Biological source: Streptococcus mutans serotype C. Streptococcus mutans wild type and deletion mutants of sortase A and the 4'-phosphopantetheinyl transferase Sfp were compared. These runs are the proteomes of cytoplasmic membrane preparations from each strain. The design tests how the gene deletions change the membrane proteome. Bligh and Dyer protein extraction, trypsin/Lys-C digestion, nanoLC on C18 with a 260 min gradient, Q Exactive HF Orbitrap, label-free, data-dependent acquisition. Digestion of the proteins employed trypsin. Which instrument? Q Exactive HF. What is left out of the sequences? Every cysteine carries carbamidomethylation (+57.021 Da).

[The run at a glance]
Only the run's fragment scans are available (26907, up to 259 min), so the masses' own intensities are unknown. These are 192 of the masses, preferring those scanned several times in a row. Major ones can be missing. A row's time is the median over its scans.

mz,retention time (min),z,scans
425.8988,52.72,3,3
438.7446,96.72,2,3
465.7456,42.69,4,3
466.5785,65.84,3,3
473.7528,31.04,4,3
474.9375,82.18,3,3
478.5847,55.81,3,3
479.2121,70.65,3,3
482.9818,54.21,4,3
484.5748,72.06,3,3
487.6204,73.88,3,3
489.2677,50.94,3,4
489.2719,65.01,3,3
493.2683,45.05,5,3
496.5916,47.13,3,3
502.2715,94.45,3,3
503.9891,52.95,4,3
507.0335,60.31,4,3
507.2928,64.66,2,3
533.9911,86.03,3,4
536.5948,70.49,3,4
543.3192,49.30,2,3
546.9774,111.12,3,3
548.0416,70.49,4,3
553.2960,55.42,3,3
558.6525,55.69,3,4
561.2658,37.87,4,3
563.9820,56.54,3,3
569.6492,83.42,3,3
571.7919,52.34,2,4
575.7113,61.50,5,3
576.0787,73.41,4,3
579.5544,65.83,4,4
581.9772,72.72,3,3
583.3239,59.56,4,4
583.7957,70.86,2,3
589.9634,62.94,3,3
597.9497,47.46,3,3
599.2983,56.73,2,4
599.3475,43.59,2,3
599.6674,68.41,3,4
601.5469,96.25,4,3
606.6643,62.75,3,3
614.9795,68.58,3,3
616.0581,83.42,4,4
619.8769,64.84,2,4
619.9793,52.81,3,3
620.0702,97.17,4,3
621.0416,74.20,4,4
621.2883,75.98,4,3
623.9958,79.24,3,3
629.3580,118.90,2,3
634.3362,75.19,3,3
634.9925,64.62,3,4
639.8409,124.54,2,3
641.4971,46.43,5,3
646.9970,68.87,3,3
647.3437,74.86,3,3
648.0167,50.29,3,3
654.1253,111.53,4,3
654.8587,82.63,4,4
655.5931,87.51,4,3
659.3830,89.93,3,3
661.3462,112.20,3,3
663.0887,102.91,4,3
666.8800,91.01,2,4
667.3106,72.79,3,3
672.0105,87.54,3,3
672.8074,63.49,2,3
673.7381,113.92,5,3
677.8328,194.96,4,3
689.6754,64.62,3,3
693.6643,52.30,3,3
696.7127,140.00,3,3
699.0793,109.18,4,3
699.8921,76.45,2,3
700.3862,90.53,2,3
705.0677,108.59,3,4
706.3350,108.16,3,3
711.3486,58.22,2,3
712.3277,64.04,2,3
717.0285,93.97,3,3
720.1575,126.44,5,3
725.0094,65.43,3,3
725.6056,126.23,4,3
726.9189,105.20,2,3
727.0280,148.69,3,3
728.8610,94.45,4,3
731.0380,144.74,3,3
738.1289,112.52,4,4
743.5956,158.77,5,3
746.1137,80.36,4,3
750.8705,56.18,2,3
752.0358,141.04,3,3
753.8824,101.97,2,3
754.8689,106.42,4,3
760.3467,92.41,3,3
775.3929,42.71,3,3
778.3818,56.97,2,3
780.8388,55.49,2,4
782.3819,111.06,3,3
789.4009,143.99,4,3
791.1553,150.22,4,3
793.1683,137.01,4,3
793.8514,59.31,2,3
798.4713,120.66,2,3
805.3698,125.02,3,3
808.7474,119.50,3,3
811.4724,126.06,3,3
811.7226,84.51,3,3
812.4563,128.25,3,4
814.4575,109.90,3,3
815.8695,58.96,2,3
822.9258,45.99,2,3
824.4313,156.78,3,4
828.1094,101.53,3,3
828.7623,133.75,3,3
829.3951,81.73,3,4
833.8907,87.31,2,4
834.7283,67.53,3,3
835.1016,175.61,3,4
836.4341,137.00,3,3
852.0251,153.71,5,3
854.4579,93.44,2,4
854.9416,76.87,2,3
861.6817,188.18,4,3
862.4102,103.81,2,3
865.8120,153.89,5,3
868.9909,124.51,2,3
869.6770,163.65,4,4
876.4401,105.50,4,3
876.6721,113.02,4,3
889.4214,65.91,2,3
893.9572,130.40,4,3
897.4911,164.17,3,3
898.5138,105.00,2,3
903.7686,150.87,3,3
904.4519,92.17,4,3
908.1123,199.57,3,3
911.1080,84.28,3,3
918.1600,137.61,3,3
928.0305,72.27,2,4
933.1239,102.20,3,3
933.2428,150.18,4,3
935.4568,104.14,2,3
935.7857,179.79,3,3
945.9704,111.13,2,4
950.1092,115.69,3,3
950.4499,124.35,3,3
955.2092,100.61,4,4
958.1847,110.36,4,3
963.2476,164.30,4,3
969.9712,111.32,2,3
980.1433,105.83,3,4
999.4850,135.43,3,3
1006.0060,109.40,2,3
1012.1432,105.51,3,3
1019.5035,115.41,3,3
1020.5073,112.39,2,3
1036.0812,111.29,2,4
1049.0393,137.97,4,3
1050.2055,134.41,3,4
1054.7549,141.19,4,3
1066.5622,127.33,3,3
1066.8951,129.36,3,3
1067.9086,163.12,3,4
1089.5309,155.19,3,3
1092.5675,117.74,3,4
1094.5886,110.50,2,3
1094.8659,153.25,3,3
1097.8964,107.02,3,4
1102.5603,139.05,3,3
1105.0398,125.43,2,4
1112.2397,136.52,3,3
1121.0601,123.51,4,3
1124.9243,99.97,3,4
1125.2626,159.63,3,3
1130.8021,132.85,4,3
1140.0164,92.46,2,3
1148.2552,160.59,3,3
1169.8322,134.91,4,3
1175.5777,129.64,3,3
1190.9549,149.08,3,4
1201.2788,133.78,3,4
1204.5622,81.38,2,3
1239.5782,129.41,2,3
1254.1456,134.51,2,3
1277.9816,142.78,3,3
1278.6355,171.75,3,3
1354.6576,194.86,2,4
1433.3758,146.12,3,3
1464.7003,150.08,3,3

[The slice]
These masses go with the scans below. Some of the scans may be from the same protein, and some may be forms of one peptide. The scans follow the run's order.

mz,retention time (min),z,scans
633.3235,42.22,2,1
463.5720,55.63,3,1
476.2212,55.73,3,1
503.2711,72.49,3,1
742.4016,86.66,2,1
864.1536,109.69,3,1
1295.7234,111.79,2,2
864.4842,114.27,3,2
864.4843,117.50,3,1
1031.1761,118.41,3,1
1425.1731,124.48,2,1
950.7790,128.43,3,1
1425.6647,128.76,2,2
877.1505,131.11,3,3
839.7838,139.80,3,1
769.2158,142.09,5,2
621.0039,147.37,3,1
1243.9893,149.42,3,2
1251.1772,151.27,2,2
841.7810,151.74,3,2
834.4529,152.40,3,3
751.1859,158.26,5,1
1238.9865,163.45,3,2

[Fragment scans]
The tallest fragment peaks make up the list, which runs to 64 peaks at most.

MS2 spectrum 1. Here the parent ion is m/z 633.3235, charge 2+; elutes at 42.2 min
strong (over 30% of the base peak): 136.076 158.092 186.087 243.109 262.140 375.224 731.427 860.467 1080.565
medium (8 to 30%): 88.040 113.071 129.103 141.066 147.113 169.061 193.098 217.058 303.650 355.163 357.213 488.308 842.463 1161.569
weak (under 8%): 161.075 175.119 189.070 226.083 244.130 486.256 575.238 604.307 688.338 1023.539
Assigned peaks:
| m/z | ion |
|---|---|
| 147.113 | y1 +K |
| 262.140 | y2 +D |
| 375.224 | y3 +I |
| 488.308 | y4 +I |
| 731.427 | y7 +GSV |
| 860.467 | y8 +E |
| 1023.539 | y9 +Y |
| 1080.565 | y10 +G |
| 186.087 | b2 +NA |
| 243.109 | b3 +G |
| 129.103 | y1-H2O |
| 244.130 | y2-H2O |
| 357.213 | y3-H2O |
| 842.463 | y8-H2O |
| 169.061 | b2-NH3 |
| 226.083 | b3-NH3 |
| 158.092 | a2 |
| 88.040 | Imm-D |
| 136.076 | Imm-Y |
Potential peptides:
* NAGYEGSVIIDK, probability 99%
From: Chaperonin GroEL (groEL, Q8CWW6)

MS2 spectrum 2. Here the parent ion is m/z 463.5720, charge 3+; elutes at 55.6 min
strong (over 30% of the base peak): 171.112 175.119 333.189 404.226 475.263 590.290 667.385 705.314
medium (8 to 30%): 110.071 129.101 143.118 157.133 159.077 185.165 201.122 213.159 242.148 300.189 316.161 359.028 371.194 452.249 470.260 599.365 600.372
Assigned peaks:
| m/z | ion |
|---|---|
| 175.119 | y1 +R |
| 333.189 | y3 +TG |
| 404.226 | y4 +A |
| 475.263 | y5 +A |
| 590.290 | y6 +D |
| 705.314 | y7 +D |
| 171.112 | b2 +VA |
| 242.148 | b3 +A |
| 470.260 | b5 +LD |
| 316.161 | y3-NH3 |
| 452.249 | b5-H2O |
| 143.118 | a2 |
| 159.077 | int(TG) |
| 371.194 | int(AALD) |
Potential peptides:
* VAALDLTDDAATGR, probability 99%
From: Chaperonin GroEL (groEL, Q8CWW6)

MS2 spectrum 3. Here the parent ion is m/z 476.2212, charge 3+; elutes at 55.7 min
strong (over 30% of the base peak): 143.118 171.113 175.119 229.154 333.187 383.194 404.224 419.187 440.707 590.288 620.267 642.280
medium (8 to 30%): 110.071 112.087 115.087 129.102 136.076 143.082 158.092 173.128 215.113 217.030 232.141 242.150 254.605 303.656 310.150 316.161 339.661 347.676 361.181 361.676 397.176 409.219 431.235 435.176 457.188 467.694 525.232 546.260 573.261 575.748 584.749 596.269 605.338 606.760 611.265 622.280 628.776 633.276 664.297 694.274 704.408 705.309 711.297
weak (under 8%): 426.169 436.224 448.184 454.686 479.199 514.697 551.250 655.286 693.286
Against scan 2, this peptide measures about 37.95 Da heavier. Shared peaks include that scan's b2, b3, y1, y3, y4, y6 and y7.
Assigned peaks:
| m/z | ion |
|---|---|
| 175.119 | y1 +R |
| 232.141 | y2 +G |
| 333.187 | y3 +T |
| 404.224 | y4 +A |
| 590.288 | y6 +DA |
| 705.309 | y7 +D |
| 628.776 | y12++ |
| 664.297 | y13++ +A |
| 171.113 | b2 +VA |
| 242.150 | b3 +A |
| 158.092 | y1-NH3 |
| 215.113 | y2-NH3 |
| 316.161 | y3-NH3 |
| 573.261 | y6-NH3 |
| 584.749 | y11-NH3++ |
| 620.267 | y12-NH3++ |
| 655.286 | y13-H2O++ |
| 143.118 | a2 |
| 115.087 | int(AA-CO) |
| 143.082 | int(AA) |
| 112.087 | Imm-R-NH3 |
Potential peptides:
* VAALDLTDDAATGR, carrying a calcium ion in place of two protons (+37.947 Da) at an undetermined site, probability 90%
From: Chaperonin GroEL (groEL, Q8CWW6)

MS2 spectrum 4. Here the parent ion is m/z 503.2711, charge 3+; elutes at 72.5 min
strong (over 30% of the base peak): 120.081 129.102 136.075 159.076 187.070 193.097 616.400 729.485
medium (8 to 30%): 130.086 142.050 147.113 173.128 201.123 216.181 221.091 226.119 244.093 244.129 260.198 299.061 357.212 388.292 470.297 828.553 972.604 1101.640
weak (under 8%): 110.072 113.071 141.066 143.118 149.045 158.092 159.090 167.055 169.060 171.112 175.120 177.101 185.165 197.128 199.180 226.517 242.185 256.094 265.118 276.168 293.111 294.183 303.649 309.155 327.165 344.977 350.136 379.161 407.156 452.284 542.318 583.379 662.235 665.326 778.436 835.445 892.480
Assigned peaks:
| m/z | ion |
|---|---|
| 147.113 | y1 +K |
| 260.198 | y2 +L |
| 388.292 | y3 +K |
| 616.400 | y5 +ID |
| 729.485 | y6 +I |
| 828.553 | y7 +V |
| 972.604 | y9 +GS |
| 1101.640 | y10 +E |
| 187.070 | b2 +N(deam)A |
| 244.093 | b3 +G |
| 407.156 | b4 +Y |
| 129.102 | y1-H2O |
| 130.086 | y1-NH3 |
| 242.185 | y2-H2O |
| 542.318 | y10-H2O++ |
| 169.060 | b2-H2O |
| 662.235 | b7-H2O |
| 159.076 | a2 |
| 379.161 | a4 |
| 193.097 | int(GY-CO) |
| 221.091 | int(GY) |
| 244.129 | int(DK) |
| 265.118 | int(YE-CO) |
| 293.111 | int(YE) |
| 350.136 | int(GYE) |
| 357.212 | int(IDK) |
| 470.297 | int(IIDK) |
| 136.075 | Imm-Y |
Potential peptides:
* N(deam)AGYEGSVIIDKLK, probability 95%
From: Chaperonin GroEL (groEL, Q8CWW6)

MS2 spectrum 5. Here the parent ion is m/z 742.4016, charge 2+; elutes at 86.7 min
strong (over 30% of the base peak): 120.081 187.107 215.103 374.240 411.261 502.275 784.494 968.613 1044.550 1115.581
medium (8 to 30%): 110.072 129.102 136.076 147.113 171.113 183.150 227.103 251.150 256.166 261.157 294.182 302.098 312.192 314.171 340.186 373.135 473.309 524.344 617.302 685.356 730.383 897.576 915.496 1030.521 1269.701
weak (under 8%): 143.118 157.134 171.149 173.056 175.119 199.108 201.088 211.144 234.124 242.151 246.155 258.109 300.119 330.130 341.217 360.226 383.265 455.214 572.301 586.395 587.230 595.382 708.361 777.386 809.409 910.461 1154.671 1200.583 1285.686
Assigned peaks:
| m/z | ion |
|---|---|
| 147.113 | y1 +K |
| 261.157 | y2 +N |
| 374.240 | y3 +L |
| 473.309 | y4 +V |
| 586.395 | y5 +L |
| 784.494 | y7 +PT |
| 897.576 | y8 +L |
| 968.613 | y9 +A |
| 1154.671 | y11 +GE |
| 1269.701 | y12 +D |
| 215.103 | b2 +DV |
| 330.130 | b3 +D |
| 587.230 | b6 +GEA |
| 129.102 | y1-H2O |
| 187.107 | a2 |
| 258.109 | int(GEA) |
| 294.182 | int(LPT-H2O) |
| 302.098 | int(DGE) |
| 312.192 | int(LPT) |
| 314.171 | int(EAL) |
| 373.135 | int(DGEA) |
| 411.261 | int(PTLV) |
| 524.344 | int(PTLVL) |
Potential peptides:
* DVDGEALPTLVLNK, probability 99%
From: Chaperonin GroEL (groEL, Q8CWW6)

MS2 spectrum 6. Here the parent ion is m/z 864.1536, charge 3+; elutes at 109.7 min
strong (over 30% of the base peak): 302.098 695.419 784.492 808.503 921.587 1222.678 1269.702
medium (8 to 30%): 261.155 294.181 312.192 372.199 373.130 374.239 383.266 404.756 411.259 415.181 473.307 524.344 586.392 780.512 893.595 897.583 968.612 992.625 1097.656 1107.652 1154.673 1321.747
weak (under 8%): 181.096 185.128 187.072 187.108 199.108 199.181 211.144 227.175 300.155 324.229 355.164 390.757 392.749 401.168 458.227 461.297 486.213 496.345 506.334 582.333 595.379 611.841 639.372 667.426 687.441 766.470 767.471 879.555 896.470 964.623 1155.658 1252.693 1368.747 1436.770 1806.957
Compared with scan 5, the neutral mass is about 1106.65 Da heavier. Recurring here: scan 5's y3, y4, y5, y7, y8, y9, y11 and y12. Moved by the same mass: scan 5's b2 to 1321.747 (b12 here), b3 to 1436.770 (b13 here).
Assigned peaks:
| m/z | ion |
|---|---|
| 261.155 | y2 +NK |
| 374.239 | y3 +L |
| 473.307 | y4 +V |
| 586.392 | y5 +L |
| 687.441 | y6 +T |
| 784.492 | y7 +P |
| 392.749 | y7++ |
| 897.583 | y8 +L |
| 968.612 | y9 +A |
| 1097.656 | y10 +E |
| 1154.673 | y11 +G |
| 1269.702 | y12 +D |
| 372.199 | b3 +TNR |
| 582.333 | b5 +PL |
| 695.419 | b6 +L |
| 808.503 | b7 +I |
| 404.756 | b7++ |
| 921.587 | b8 +I |
| 461.297 | b8++ |
| 992.625 | b9 +A |
| 1107.652 | b10 +D |
| 1222.678 | b11 +D |
| 611.841 | b11++ |
| 1321.747 | b12 +V |
| 1436.770 | b13 +D |
| 1806.957 | b17 |
| 767.471 | y7-NH3 |
| 667.426 | a6 |
| 780.512 | a7 |
| 893.595 | a8 |
| 964.623 | a9 |
| 181.096 | int(PT-H2O) |
| 185.128 | int(IA) |
| 187.072 | int(AD) |
| 199.108 | int(PT) |
| 199.181 | int(LL-CO) |
| 211.144 | int(PL) |
| 227.175 | int(LL) |
| 294.181 | int(LPT-H2O) |
| 300.155 | int(IAD) |
| 302.098 | int(ADD) |
| 312.192 | int(LPT) |
| 324.229 | int(PLL) |
| 401.168 | int(ADDV) |
| 411.259 | int(PTLV) |
| 415.181 | int(IADD) |
| 524.344 | int(PTLVL) |
Potential peptides:
* TNRPLLIIADDVDGEALPTLVLNK, probability 99%
From: Chaperonin GroEL (groEL, Q8CWW6)

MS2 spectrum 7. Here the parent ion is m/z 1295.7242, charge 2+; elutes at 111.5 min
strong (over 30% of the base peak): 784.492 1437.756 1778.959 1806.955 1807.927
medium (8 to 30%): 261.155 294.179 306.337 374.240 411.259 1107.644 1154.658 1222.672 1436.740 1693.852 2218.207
Same neutral mass as scan 6, at another charge, but 2 min later. Recurring here: that scan's b10, b11, b17, y2, y3, y7 and y11.
Assigned peaks:
| m/z | ion |
|---|---|
| 261.155 | y2 +NK |
| 374.240 | y3 +L |
| 784.492 | y7 |
| 1154.658 | y11 |
| 1107.644 | b10 |
| 1222.672 | b11 +D |
| 1693.852 | b16 |
| 1806.955 | b17 +L |
| 1778.959 | a17 |
| 411.259 | int(PTLV) |
Potential peptides:
* TNRPLLIIADDVDGEALPTLVLNK, probability 90%
From: Chaperonin GroEL (groEL, Q8CWW6)

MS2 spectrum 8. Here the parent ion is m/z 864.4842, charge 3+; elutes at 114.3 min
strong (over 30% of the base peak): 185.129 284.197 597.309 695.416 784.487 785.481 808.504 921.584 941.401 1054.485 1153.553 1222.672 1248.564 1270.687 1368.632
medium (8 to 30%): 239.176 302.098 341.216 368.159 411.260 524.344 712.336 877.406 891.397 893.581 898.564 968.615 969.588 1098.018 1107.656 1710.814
Compared with scan 6, this peptide measures about 0.99 Da heavier. The peaks in common include scan 6's b6, b7, b8, b10 and b11. Shifted by that mass: that scan's y7 to 785.481, y8 to 898.564, y9 to 969.588, y12 to 1270.687.
Assigned peaks:
| m/z | ion |
|---|---|
| 785.481 | y7 |
| 898.564 | y8 +L |
| 969.588 | y9 +A |
| 1270.687 | y12 +DGE |
| 695.416 | b6 |
| 808.504 | b7 +I |
| 921.584 | b8 +I |
| 1107.656 | b10 +AD |
| 1222.672 | b11 +D |
| 302.098 | int(ADD) |
| 411.260 | int(PTLV) |
| 524.344 | int(PTLVL) |
Potential peptides:
* TNRPLLIIADDVDGEALPTLVLN(deam)K, probability 80%
From: Chaperonin GroEL (groEL, Q8CWW6), if the peptide is right

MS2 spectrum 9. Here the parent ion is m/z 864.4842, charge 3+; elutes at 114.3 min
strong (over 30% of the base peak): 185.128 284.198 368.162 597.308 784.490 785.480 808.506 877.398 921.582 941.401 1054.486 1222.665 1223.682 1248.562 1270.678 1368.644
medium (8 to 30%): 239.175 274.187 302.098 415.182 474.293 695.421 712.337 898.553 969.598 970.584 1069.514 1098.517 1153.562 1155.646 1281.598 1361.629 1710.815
Compared with scan 6, the neutral mass is about 0.99 Da heavier. Recurring here: scan 6's b6, b7, b8 and b11. Moved by the same mass: that scan's y4 to 474.293, y7 to 785.480, y9 to 969.598, y11 to 1155.646, y12 to 1270.678.
Assigned peaks:
| m/z | ion |
|---|---|
| 474.293 | y4 |
| 785.480 | y7 +PTL |
| 898.553 | y8 +L |
| 969.598 | y9 +A |
| 1155.646 | y11 +GE |
| 1270.678 | y12 +D |
| 695.421 | b6 |
| 808.506 | b7 +I |
| 921.582 | b8 +I |
| 1222.665 | b11 +ADD |
| 302.098 | int(ADD) |
| 415.182 | int(IADD) |
Potential peptides:
* TNRPLLIIADDVDGEALPTLVLN(deam)K, probability 85%
From: Chaperonin GroEL (groEL, Q8CWW6)

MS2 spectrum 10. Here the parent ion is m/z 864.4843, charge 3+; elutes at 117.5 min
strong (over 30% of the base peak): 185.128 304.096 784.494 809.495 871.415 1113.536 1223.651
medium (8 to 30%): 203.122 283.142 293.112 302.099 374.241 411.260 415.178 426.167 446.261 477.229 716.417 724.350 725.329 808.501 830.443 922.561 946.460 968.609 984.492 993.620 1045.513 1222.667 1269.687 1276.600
Compared with scan 6, the neutral mass is about 0.99 Da heavier. Shared peaks include scan 6's y3, y7, y9 and y12. Moved by the same mass: scan 6's b7 to 809.495, b8 to 922.561, b9 to 993.620, b11 to 1223.651.
Assigned peaks:
| m/z | ion |
|---|---|
| 374.241 | y3 +LNK |
| 784.494 | y7 |
| 968.609 | y9 +AL |
| 1269.687 | y12 +DGE |
| 809.495 | b7 |
| 922.561 | b8 +I |
| 993.620 | b9 +A |
| 1223.651 | b11 +DD |
| 302.099 | int(ADD) |
| 411.260 | int(PTLV) |
Potential peptides:
* TN(deam)RPLLIIADDVDGEALPTLVLNK, probability 80%
From: Chaperonin GroEL (groEL, Q8CWW6), if the peptide is right

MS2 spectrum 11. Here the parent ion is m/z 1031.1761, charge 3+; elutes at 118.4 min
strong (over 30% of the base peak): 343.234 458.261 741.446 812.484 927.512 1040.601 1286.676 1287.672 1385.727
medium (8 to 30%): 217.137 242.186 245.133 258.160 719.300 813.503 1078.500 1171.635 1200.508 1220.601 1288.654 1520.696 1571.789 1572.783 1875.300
Assigned peaks:
| m/z | ion |
|---|---|
| 343.234 | y3 +PVK |
| 458.261 | y4 +D |
| 741.446 | y7 +GII |
| 812.484 | y8 +A |
| 927.512 | y9 +D |
| 1040.601 | y10 +I |
| 1171.635 | y11 +M |
| 1286.676 | y12 +D |
| 1385.727 | y13 +V |
| 1571.789 | y14 +W |
| 242.186 | b2 +LK |
| 1078.500 | b11 |
| 1220.601 | b13 +AA |
| 1520.696 | b16 +NGE |
| 217.137 | int(MI-CO) |
| 245.133 | int(MI) |
| 1287.672 | y12 M+1 |
| 1572.783 | y14 M+1 |
Potential peptides:
* LKNSSAGTGFN(deam)AANGEWVDMIDAGIIDPVK, probability 45%
* LKN(deam)SSAGTGFNAANGEWVDMIDAGIIDPVK, probability 35%
* LKNSSAGTGFNAAN(deam)GEWVDMIDAGIIDPVK, probability 5%
The peaks do not settle the modification site.
From: Chaperonin GroEL (groEL, Q8CWW6)

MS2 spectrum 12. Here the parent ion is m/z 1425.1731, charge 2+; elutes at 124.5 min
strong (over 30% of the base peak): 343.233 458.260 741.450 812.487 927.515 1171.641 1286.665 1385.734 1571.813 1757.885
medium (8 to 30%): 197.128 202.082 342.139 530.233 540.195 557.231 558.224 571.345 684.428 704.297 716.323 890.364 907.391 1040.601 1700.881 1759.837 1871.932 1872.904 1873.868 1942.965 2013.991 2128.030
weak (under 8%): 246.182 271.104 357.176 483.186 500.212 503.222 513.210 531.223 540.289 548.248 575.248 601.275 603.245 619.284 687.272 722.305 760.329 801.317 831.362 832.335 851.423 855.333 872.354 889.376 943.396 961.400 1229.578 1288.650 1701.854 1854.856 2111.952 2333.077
Assigned peaks:
| m/z | ion |
|---|---|
| 246.182 | y2 +VK |
| 343.233 | y3 +P |
| 458.260 | y4 +D |
| 571.345 | y5 +I |
| 684.428 | y6 +I |
| 741.450 | y7 +G |
| 812.487 | y8 +A |
| 927.515 | y9 +D |
| 1040.601 | y10 +I |
| 1171.641 | y11 +M |
| 1286.665 | y12 +D |
| 1385.734 | y13 +V |
| 1571.813 | y14 +W |
| 1757.885 | y16 +GE |
| 1871.932 | y17 +N |
| 1942.965 | y18 +A |
| 2013.991 | y19 +A |
| 2128.030 | y20 +N |
| 202.082 | b2 +NS |
| 575.248 | b7 |
| 722.305 | b8 +F |
| 907.391 | b10 +NA |
| 271.104 | b3-H2O |
| 342.139 | b4-H2O |
| 500.212 | b6-H2O |
| 557.231 | b7-H2O |
| 704.297 | b8-H2O |
| 889.376 | b10-H2O |
| 890.364 | b10-NH3 |
| 961.400 | b11-NH3 |
| 197.128 | int(PV) |
| 357.176 | int(IDAG) |
Potential peptides:
* NSSAGTGFNAANGEWVDMIDAGIIDPVK, probability 99%
From: Chaperonin GroEL (groEL, Q8CWW6)

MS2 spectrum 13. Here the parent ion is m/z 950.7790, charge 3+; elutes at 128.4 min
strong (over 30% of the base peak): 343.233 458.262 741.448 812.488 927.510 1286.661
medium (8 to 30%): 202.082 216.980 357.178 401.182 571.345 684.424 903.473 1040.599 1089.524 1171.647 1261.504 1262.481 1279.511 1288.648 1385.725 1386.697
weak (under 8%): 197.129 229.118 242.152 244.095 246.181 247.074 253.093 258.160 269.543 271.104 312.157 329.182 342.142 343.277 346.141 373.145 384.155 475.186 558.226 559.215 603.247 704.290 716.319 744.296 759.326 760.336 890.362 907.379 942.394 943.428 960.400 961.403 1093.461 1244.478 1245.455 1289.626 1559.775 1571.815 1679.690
Compared with scan 12, the neutral mass is about 0.98 Da heavier. The peaks in common include that scan's y7, y8, y9, y10, y11, y12, y13 and y14.
Assigned peaks:
| m/z | ion |
|---|---|
| 246.181 | y2 +VK |
| 343.233 | y3 +P |
| 458.262 | y4 +D |
| 571.345 | y5 +I |
| 684.424 | y6 +I |
| 741.448 | y7 +G |
| 812.488 | y8 +A |
| 927.510 | y9 +D |
| 1040.599 | y10 +I |
| 1171.647 | y11 +M |
| 1286.661 | y12 +D |
| 1385.725 | y13 +V |
| 1571.815 | y14 +W |
| 202.082 | b2 +NS |
| 907.379 | b10 |
| 1093.461 | b12 +AN(deam) |
| 1279.511 | b14 +GE |
| 1679.690 | b17 +WVD |
| 271.104 | b3-H2O |
| 342.142 | b4-H2O |
| 704.290 | b8-H2O |
| 890.362 | b10-NH3 |
| 961.403 | b11-NH3 |
| 1261.504 | b14-H2O |
| 1262.481 | b14-NH3 |
| 197.129 | int(PV) |
| 229.118 | int(ID) |
| 247.074 | int(DM) |
| 312.157 | int(DPV) |
| 346.141 | int(VDM) |
| 357.178 | int(IDAG) |
| 401.182 | int(WVD) |
| 475.186 | int(DMID) |
Potential peptides:
* NSSAGTGFNAAN(deam)GEWVDMIDAGIIDPVK, probability 95%
From: Chaperonin GroEL (groEL, Q8CWW6)

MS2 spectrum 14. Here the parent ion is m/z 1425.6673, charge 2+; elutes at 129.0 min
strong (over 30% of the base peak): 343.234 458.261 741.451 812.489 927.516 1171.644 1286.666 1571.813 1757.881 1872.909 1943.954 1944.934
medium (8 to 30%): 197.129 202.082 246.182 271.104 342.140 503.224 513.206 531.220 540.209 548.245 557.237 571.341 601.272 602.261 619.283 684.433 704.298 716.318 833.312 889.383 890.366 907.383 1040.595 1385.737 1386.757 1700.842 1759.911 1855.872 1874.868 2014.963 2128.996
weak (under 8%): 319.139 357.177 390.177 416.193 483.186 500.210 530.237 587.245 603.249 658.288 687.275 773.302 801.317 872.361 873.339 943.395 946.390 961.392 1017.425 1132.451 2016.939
The same neutral mass as scan 13, at another charge. Shared peaks include scan 13's y7, y8, y9, y10, y11, y12, y13 and y14.
Assigned peaks:
| m/z | ion |
|---|---|
| 246.182 | y2 +VK |
| 343.234 | y3 +P |
| 458.261 | y4 +D |
| 571.341 | y5 +I |
| 684.433 | y6 +I |
| 741.451 | y7 +G |
| 812.489 | y8 +A |
| 927.516 | y9 +D |
| 1040.595 | y10 +I |
| 1171.644 | y11 +M |
| 1286.666 | y12 +D |
| 1385.737 | y13 +V |
| 1571.813 | y14 +W |
| 1700.842 | y15 +E |
| 1757.881 | y16 +G |
| 1872.909 | y17 +N(deam) |
| 1943.954 | y18 +A |
| 2014.963 | y19 +A |
| 2128.996 | y20 +N |
| 202.082 | b2 +NS |
| 907.383 | b10 |
| 1855.872 | y17-NH3 |
| 271.104 | b3-H2O |
| 342.140 | b4-H2O |
| 500.210 | b6-H2O |
| 557.237 | b7-H2O |
| 704.298 | b8-H2O |
| 889.383 | b10-H2O |
| 890.366 | b10-NH3 |
| 961.392 | b11-NH3 |
| 1132.451 | b13-H2O |
| 197.129 | int(PV) |
| 319.139 | int(GFN) |
| 357.177 | int(IDAG) |
| 390.177 | int(GFNA) |
Potential peptides:
* NSSAGTGFNAAN(deam)GEWVDMIDAGIIDPVK, probability 98%
From: Chaperonin GroEL (groEL, Q8CWW6)

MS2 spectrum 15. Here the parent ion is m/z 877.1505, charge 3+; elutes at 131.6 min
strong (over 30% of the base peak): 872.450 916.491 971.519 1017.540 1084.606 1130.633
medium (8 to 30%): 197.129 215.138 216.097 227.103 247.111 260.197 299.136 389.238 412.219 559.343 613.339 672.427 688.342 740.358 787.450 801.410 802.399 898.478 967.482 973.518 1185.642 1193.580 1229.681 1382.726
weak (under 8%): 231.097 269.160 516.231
Assigned peaks:
| m/z | ion |
|---|---|
| 260.197 | y2 +LK |
| 389.238 | y3 +E |
| 559.343 | y5 +GL |
| 672.427 | y6 +L |
| 787.450 | y7 +D |
| 916.491 | y8 +E |
| 1017.540 | y9 +T |
| 1130.633 | y10 +I |
| 1229.681 | y11 +V |
| 688.342 | b6 |
| 801.410 | b7 +I |
| 872.450 | b8 +A |
| 971.519 | b9 +V |
| 1084.606 | b10 +L |
| 1185.642 | b11 +T |
| 898.478 | y8-H2O |
| 613.339 | b12-NH3++ |
| 1382.726 | b14-H2O |
| 197.129 | int(LT-H2O) |
| 215.138 | int(LT) |
| 216.097 | int(TGG) |
| 231.097 | int(TE) |
Potential peptides:
* KAMLEDIAVLTGGTVITEDLGLELK, probability 99%
From: Chaperonin GroEL (groEL, Q8CWW6)

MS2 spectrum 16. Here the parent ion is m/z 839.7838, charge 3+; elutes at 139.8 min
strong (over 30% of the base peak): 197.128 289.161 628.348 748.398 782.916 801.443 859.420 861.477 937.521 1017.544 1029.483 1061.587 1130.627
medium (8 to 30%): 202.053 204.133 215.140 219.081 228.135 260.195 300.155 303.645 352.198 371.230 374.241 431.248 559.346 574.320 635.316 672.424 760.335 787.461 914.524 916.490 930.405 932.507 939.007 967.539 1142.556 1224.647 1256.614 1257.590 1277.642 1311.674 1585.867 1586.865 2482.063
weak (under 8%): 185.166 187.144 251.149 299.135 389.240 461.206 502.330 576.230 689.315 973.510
Relative to scan 15, this peptide measures about 112.10 Da lighter. Recurring here: scan 15's y2, y3, y5, y6, y7, y8, y9 and y10. Moved by the same mass: that scan's b6 to 576.230 (b5 here), b7 to 689.315 (b6 here), b9 to 859.420 (b8 here).
Assigned peaks:
| m/z | ion |
|---|---|
| 260.195 | y2 +LK |
| 389.240 | y3 +E |
| 502.330 | y4 +L |
| 559.346 | y5 +G |
| 672.424 | y6 +L |
| 787.461 | y7 +D |
| 916.490 | y8 +E |
| 1017.544 | y9 +T |
| 1130.627 | y10 +I |
| 219.081 | b2 +AM(ox) |
| 461.206 | b4 +LE |
| 576.230 | b5 +D |
| 689.315 | b6 +I |
| 859.420 | b8 +AV |
| 371.230 | y3-H2O |
| 1224.647 | b13-CH4SO |
| 300.155 | int(DIA) |
Potential peptides:
* AM(ox)LEDIAVLTGGTVITEDLGLELK, probability 99%
From: Chaperonin GroEL (groEL, Q8CWW6)
Likely co-fragmented peptide: HLTPADILAEM(ox)SYFLNLAEGLGK, 3+, precursor 840.43. Ions: y2 204.133, b2 251.149, b3 352.198, y4 374.241, y6 574.320, b6 635.316, b7 748.398, y8 801.443, b8 861.477, y9 914.524

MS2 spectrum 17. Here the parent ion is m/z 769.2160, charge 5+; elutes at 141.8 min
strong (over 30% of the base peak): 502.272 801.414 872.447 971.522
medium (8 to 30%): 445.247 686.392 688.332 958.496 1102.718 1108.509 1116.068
Against scan 15, this peptide measures about 1212.61 Da heavier. Recurring here: that scan's b6, b7, b8 and b9.
Assigned peaks:
| m/z | ion |
|---|---|
| 445.247 | y4 |
| 502.272 | y5 +G |
| 686.392 | y7 +AL |
| 688.332 | b6 |
| 801.414 | b7 +I |
| 872.447 | b8 +A |
| 971.522 | b9 +V |
Potential peptides:
* KAMLEDIAVLTGGTVITEDLGLELKDTTIDALGQAAR, probability 60%
From: Chaperonin GroEL (groEL, Q8CWW6), if the peptide is right

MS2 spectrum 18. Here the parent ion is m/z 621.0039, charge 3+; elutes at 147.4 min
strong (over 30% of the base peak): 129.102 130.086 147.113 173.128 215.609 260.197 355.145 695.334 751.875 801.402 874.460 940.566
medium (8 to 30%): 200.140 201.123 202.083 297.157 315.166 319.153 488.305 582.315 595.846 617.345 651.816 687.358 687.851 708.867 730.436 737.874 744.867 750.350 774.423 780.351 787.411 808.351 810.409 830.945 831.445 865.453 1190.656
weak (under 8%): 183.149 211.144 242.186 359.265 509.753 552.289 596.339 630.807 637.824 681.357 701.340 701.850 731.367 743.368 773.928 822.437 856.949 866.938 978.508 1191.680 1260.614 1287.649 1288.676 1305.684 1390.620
Assigned peaks: -
Potential peptides: no reliable match

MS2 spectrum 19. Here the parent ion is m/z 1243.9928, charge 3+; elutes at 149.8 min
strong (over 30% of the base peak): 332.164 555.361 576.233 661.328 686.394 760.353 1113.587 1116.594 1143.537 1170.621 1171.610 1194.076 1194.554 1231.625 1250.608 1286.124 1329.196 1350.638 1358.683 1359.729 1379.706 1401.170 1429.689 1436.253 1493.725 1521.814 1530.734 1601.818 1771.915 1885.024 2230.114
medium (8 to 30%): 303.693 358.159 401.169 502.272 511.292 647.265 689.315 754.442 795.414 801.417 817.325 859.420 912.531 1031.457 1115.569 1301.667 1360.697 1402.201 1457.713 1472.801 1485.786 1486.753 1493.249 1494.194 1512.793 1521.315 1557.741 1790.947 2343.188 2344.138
Against scan 16, this peptide measures about 1212.63 Da heavier. The peaks in common include scan 16's b5, b6 and b8. Moved by the same mass: scan 16's y2 to 1472.801 (y14 here), y6 to 1885.024 (y18 here).
Assigned peaks:
| m/z | ion |
|---|---|
| 502.272 | y5 |
| 686.394 | y7 +AL |
| 801.417 | y8 +D |
| 1116.594 | y11 +TTI |
| 1231.625 | y12 +D |
| 1359.729 | y13 +K |
| 1472.801 | y14 +L |
| 1885.024 | y18 |
| 2230.114 | y21 +TED |
| 1115.569 | y21++ |
| 1329.196 | y26++ |
| 1379.706 | y27++ +T |
| 1436.253 | y28++ +L |
| 1485.786 | y29++ +V |
| 1521.315 | y30++ +A |
| 332.164 | b3 +AM(ox)L |
| 576.233 | b5 +ED |
| 689.315 | b6 +I |
| 760.353 | b7 +A |
| 859.420 | b8 +V |
| 1601.818 | b16 |
| 1512.793 | y30-NH3++ |
| 358.159 | int(LED) |
| 1521.814 | y30++ M+1 |
Potential peptides:
* AM(ox)LEDIAVLTGGTVITEDLGLELKDTTIDALGQAAR, probability 90%
From: Chaperonin GroEL (groEL, Q8CWW6)

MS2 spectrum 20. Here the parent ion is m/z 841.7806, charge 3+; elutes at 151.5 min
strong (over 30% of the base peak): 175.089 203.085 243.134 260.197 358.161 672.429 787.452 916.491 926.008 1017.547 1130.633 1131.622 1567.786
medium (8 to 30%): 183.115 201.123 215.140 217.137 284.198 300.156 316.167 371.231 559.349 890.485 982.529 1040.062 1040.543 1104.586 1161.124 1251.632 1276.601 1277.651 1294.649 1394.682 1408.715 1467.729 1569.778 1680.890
Assigned peaks: -
Potential peptides: unknown

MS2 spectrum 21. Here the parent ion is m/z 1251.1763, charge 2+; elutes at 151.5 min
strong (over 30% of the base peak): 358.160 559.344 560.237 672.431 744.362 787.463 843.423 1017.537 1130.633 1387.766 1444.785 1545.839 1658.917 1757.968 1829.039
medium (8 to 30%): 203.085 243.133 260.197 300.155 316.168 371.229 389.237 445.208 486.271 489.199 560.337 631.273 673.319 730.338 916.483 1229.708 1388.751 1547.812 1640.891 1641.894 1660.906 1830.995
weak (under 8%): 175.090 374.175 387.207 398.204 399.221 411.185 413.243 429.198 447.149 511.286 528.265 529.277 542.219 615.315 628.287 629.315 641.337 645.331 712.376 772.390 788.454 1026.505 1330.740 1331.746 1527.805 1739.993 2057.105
Against scan 16, the neutral mass is about 15.99 Da lighter. The peaks in common include that scan's y2, y3, y5, y6, y7, y8, y9 and y10. Moved by the same mass: that scan's b2 to 203.085, b4 to 445.208, b5 to 560.237, b6 to 673.319, b8 to 843.423.
Assigned peaks:
| m/z | ion |
|---|---|
| 260.197 | y2 +LK |
| 389.237 | y3 +E |
| 559.344 | y5 +GL |
| 672.431 | y6 +L |
| 787.463 | y7 +D |
| 916.483 | y8 +E |
| 1017.537 | y9 +T |
| 1130.633 | y10 +I |
| 1229.708 | y11 +V |
| 1330.740 | y12 +T |
| 1387.766 | y13 +G |
| 1444.785 | y14 +G |
| 1545.839 | y15 +T |
| 1658.917 | y16 +L |
| 1757.968 | y17 +V |
| 1829.039 | y18 +A |
| 2057.105 | y20 +DI |
| 203.085 | b2 +AM |
| 316.168 | b3 +L |
| 445.208 | b4 +E |
| 560.237 | b5 +D |
| 673.319 | b6 +I |
| 744.362 | b7 +A |
| 843.423 | b8 +V |
| 371.229 | y3-H2O |
| 1527.805 | y15-H2O |
| 1640.891 | y16-H2O |
| 1641.894 | y16-NH3 |
| 1739.993 | y17-H2O |
| 542.219 | b5-H2O |
| 175.090 | a2 |
| 645.331 | a6 |
| 243.133 | int(LE) |
| 300.155 | int(DIA) |
| 358.160 | int(LED) |
| 374.175 | int(MLE) |
| 399.221 | int(DIAV) |
| 429.198 | int(EDIA) |
| 489.199 | int(MLED) |
| 1331.746 | y12 M+1 |
Potential peptides:
* AMLEDIAVLTGGTVITEDLGLELK, probability 99%
From: Chaperonin GroEL (groEL, Q8CWW6)

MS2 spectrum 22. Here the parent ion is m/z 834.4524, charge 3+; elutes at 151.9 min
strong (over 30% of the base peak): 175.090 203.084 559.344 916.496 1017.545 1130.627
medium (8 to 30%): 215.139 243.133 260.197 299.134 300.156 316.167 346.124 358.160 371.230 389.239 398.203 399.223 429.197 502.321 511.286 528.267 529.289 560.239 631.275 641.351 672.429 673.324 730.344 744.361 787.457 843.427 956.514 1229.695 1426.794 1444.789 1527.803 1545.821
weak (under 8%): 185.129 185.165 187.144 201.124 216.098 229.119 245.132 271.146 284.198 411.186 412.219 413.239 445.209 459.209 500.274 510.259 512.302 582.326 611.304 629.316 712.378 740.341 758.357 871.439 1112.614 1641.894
The same neutral mass as scan 21, at another charge and at about the same time. Recurring here: that scan's y6, y7, y8, y9, y10, y11, y14 and y15.
Assigned peaks:
| m/z | ion |
|---|---|
| 260.197 | y2 +LK |
| 389.239 | y3 +E |
| 502.321 | y4 +L |
| 559.344 | y5 +G |
| 672.429 | y6 +L |
| 787.457 | y7 +D |
| 916.496 | y8 +E |
| 1017.545 | y9 +T |
| 1130.627 | y10 +I |
| 1229.695 | y11 +V |
| 1444.789 | y14 +GGT |
| 1545.821 | y15 +T |
| 203.084 | b2 +AM |
| 316.167 | b3 +L |
| 445.209 | b4 +E |
| 560.239 | b5 +D |
| 673.324 | b6 +I |
| 744.361 | b7 +A |
| 843.427 | b8 +V |
| 956.514 | b9 +L |
| 371.230 | y3-H2O |
| 500.274 | y9-H2O++ |
| 1112.614 | y10-H2O |
| 1641.894 | y16-NH3 |
| 175.090 | a2 |
| 185.129 | int(IA) |
| 187.144 | int(LT-CO) |
| 201.124 | int(TV) |
| 215.139 | int(LT) |
| 216.098 | int(TGG) |
| 229.119 | int(DI) |
| 243.133 | int(LE) |
| 245.132 | int(ML) |
| 284.198 | int(IAV) |
| 300.156 | int(DIA) |
| 346.124 | int(TED) |
| 358.160 | int(LED) |
| 399.223 | int(DIAV) |
| 413.239 | int(LGLE) |
| 429.197 | int(EDIA) |
| 459.209 | int(ITED) |
Potential peptides:
* AMLEDIAVLTGGTVITEDLGLELK, probability 99%
From: Chaperonin GroEL (groEL, Q8CWW6)

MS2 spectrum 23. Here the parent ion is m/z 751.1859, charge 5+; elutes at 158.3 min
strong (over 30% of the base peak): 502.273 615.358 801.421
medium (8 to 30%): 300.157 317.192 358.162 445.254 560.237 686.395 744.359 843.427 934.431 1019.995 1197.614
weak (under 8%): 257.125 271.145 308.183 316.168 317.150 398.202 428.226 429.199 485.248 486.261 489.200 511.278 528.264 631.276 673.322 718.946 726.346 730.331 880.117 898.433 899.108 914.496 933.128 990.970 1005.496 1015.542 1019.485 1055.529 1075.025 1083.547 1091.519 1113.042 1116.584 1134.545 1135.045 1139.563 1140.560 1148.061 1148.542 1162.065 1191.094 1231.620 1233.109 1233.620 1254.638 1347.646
Against scan 19, this peptide measures about 21.94 Da heavier. Shared peaks include that scan's y5, y7, y8, y11 and y12.
Assigned peaks:
| m/z | ion |
|---|---|
| 317.192 | y3 +AAR |
| 445.254 | y4 +Q |
| 502.273 | y5 +G |
| 615.358 | y6 +L |
| 308.183 | y6++ |
| 686.395 | y7 +A |
| 801.421 | y8 +D |
| 914.496 | y9 +I |
| 1015.542 | y10 +T |
| 1116.584 | y11 +T |
| 1231.620 | y12 +D |
| 1134.545 | y21++ |
| 1191.094 | y22++ +I |
| 880.117 | y25+++ +GTV |
| 899.108 | y26+++ +G |
| 316.168 | b3 +AML |
| 560.237 | b5 +ED |
| 673.322 | b6 +I |
| 744.359 | b7 +A |
| 843.427 | b8 +V |
| 428.226 | y4-NH3 |
| 485.248 | y5-NH3 |
| 1075.025 | y20-H2O++ |
| 726.346 | b7-H2O |
| 1254.638 | b13-H2O |
| 257.125 | int(GQA) |
| 300.157 | int(DIA) |
| 358.162 | int(LED) |
| 429.199 | int(EDIA) |
| 489.200 | int(MLED) |
| 1135.045 | y21++ M+1 |
Potential peptides:
* AMLEDIAVLTGGTVITEDLGLELKDTTIDALGQAAR, carrying a calcium ion in place of two protons (+37.947 Da) at an undetermined site, probability 90%
From: Chaperonin GroEL (groEL, Q8CWW6)

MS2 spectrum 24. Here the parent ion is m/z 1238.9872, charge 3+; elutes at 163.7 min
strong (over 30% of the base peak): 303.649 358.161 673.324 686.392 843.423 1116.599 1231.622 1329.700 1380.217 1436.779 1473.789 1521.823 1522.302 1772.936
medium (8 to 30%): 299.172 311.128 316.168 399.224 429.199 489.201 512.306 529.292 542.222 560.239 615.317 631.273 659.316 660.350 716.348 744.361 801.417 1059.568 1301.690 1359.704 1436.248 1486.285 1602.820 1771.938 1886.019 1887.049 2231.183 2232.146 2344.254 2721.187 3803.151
Assigned peaks: -
Potential peptides: unassigned

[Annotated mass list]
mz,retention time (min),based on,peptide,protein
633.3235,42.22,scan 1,NAGYEGSVIIDK,groEL
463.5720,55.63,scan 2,VAALDLTDDAATGR,groEL
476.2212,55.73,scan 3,"VAALDLTDDAATGR, carrying a calcium ion in place of two protons (+37.947 Da) at an undetermined site",groEL
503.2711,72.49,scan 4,N(deam)AGYEGSVIIDKLK,groEL
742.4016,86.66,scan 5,DVDGEALPTLVLNK,groEL
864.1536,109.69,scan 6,TNRPLLIIADDVDGEALPTLVLNK,groEL
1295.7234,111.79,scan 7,TNRPLLIIADDVDGEALPTLVLNK,groEL
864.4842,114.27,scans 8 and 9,TNRPLLIIADDVDGEALPTLVLN(deam)K,groEL
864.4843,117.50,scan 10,TN(deam)RPLLIIADDVDGEALPTLVLNK (uncertain),"groEL, if the peptide is right"
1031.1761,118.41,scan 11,LKNSSAGTGFN(deam)AANGEWVDMIDAGIIDPVK (site uncertain),groEL
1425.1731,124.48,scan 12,NSSAGTGFNAANGEWVDMIDAGIIDPVK,groEL
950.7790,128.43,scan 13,NSSAGTGFNAAN(deam)GEWVDMIDAGIIDPVK,groEL
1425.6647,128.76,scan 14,NSSAGTGFNAAN(deam)GEWVDMIDAGIIDPVK,groEL
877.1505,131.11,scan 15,KAMLEDIAVLTGGTVITEDLGLELK,groEL
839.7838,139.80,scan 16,AM(ox)LEDIAVLTGGTVITEDLGLELK,groEL
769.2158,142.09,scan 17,KAMLEDIAVLTGGTVITEDLGLELKDTTIDALGQAAR (uncertain),"groEL, if the peptide is right"
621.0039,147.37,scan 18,unassigned,-
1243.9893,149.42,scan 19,AM(ox)LEDIAVLTGGTVITEDLGLELKDTTIDALGQAAR,groEL
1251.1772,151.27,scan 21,AMLEDIAVLTGGTVITEDLGLELK,groEL
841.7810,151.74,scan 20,unassigned,-
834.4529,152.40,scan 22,AMLEDIAVLTGGTVITEDLGLELK,groEL
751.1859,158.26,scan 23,AMLEDIAVLTGGTVITEDLGLELKDTTIDALGQAAR with a calcium ion in place of two protons (+37.947 Da) (unlocalised),groEL
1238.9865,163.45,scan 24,unassigned,-

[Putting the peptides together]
- Scans 1, 2, 3, 4, 5, 6, 7, 9, 11, 12, 13, 14, 15, 16, 19, 21, 22 and 23: 10 peptides of Chaperonin GroEL (groEL, Q8CWW6). These scans cover residues 241-264, 284-320, 424-437 and 454-495 of its 542 residues. Scans 8, 10 and 17 may belong here too.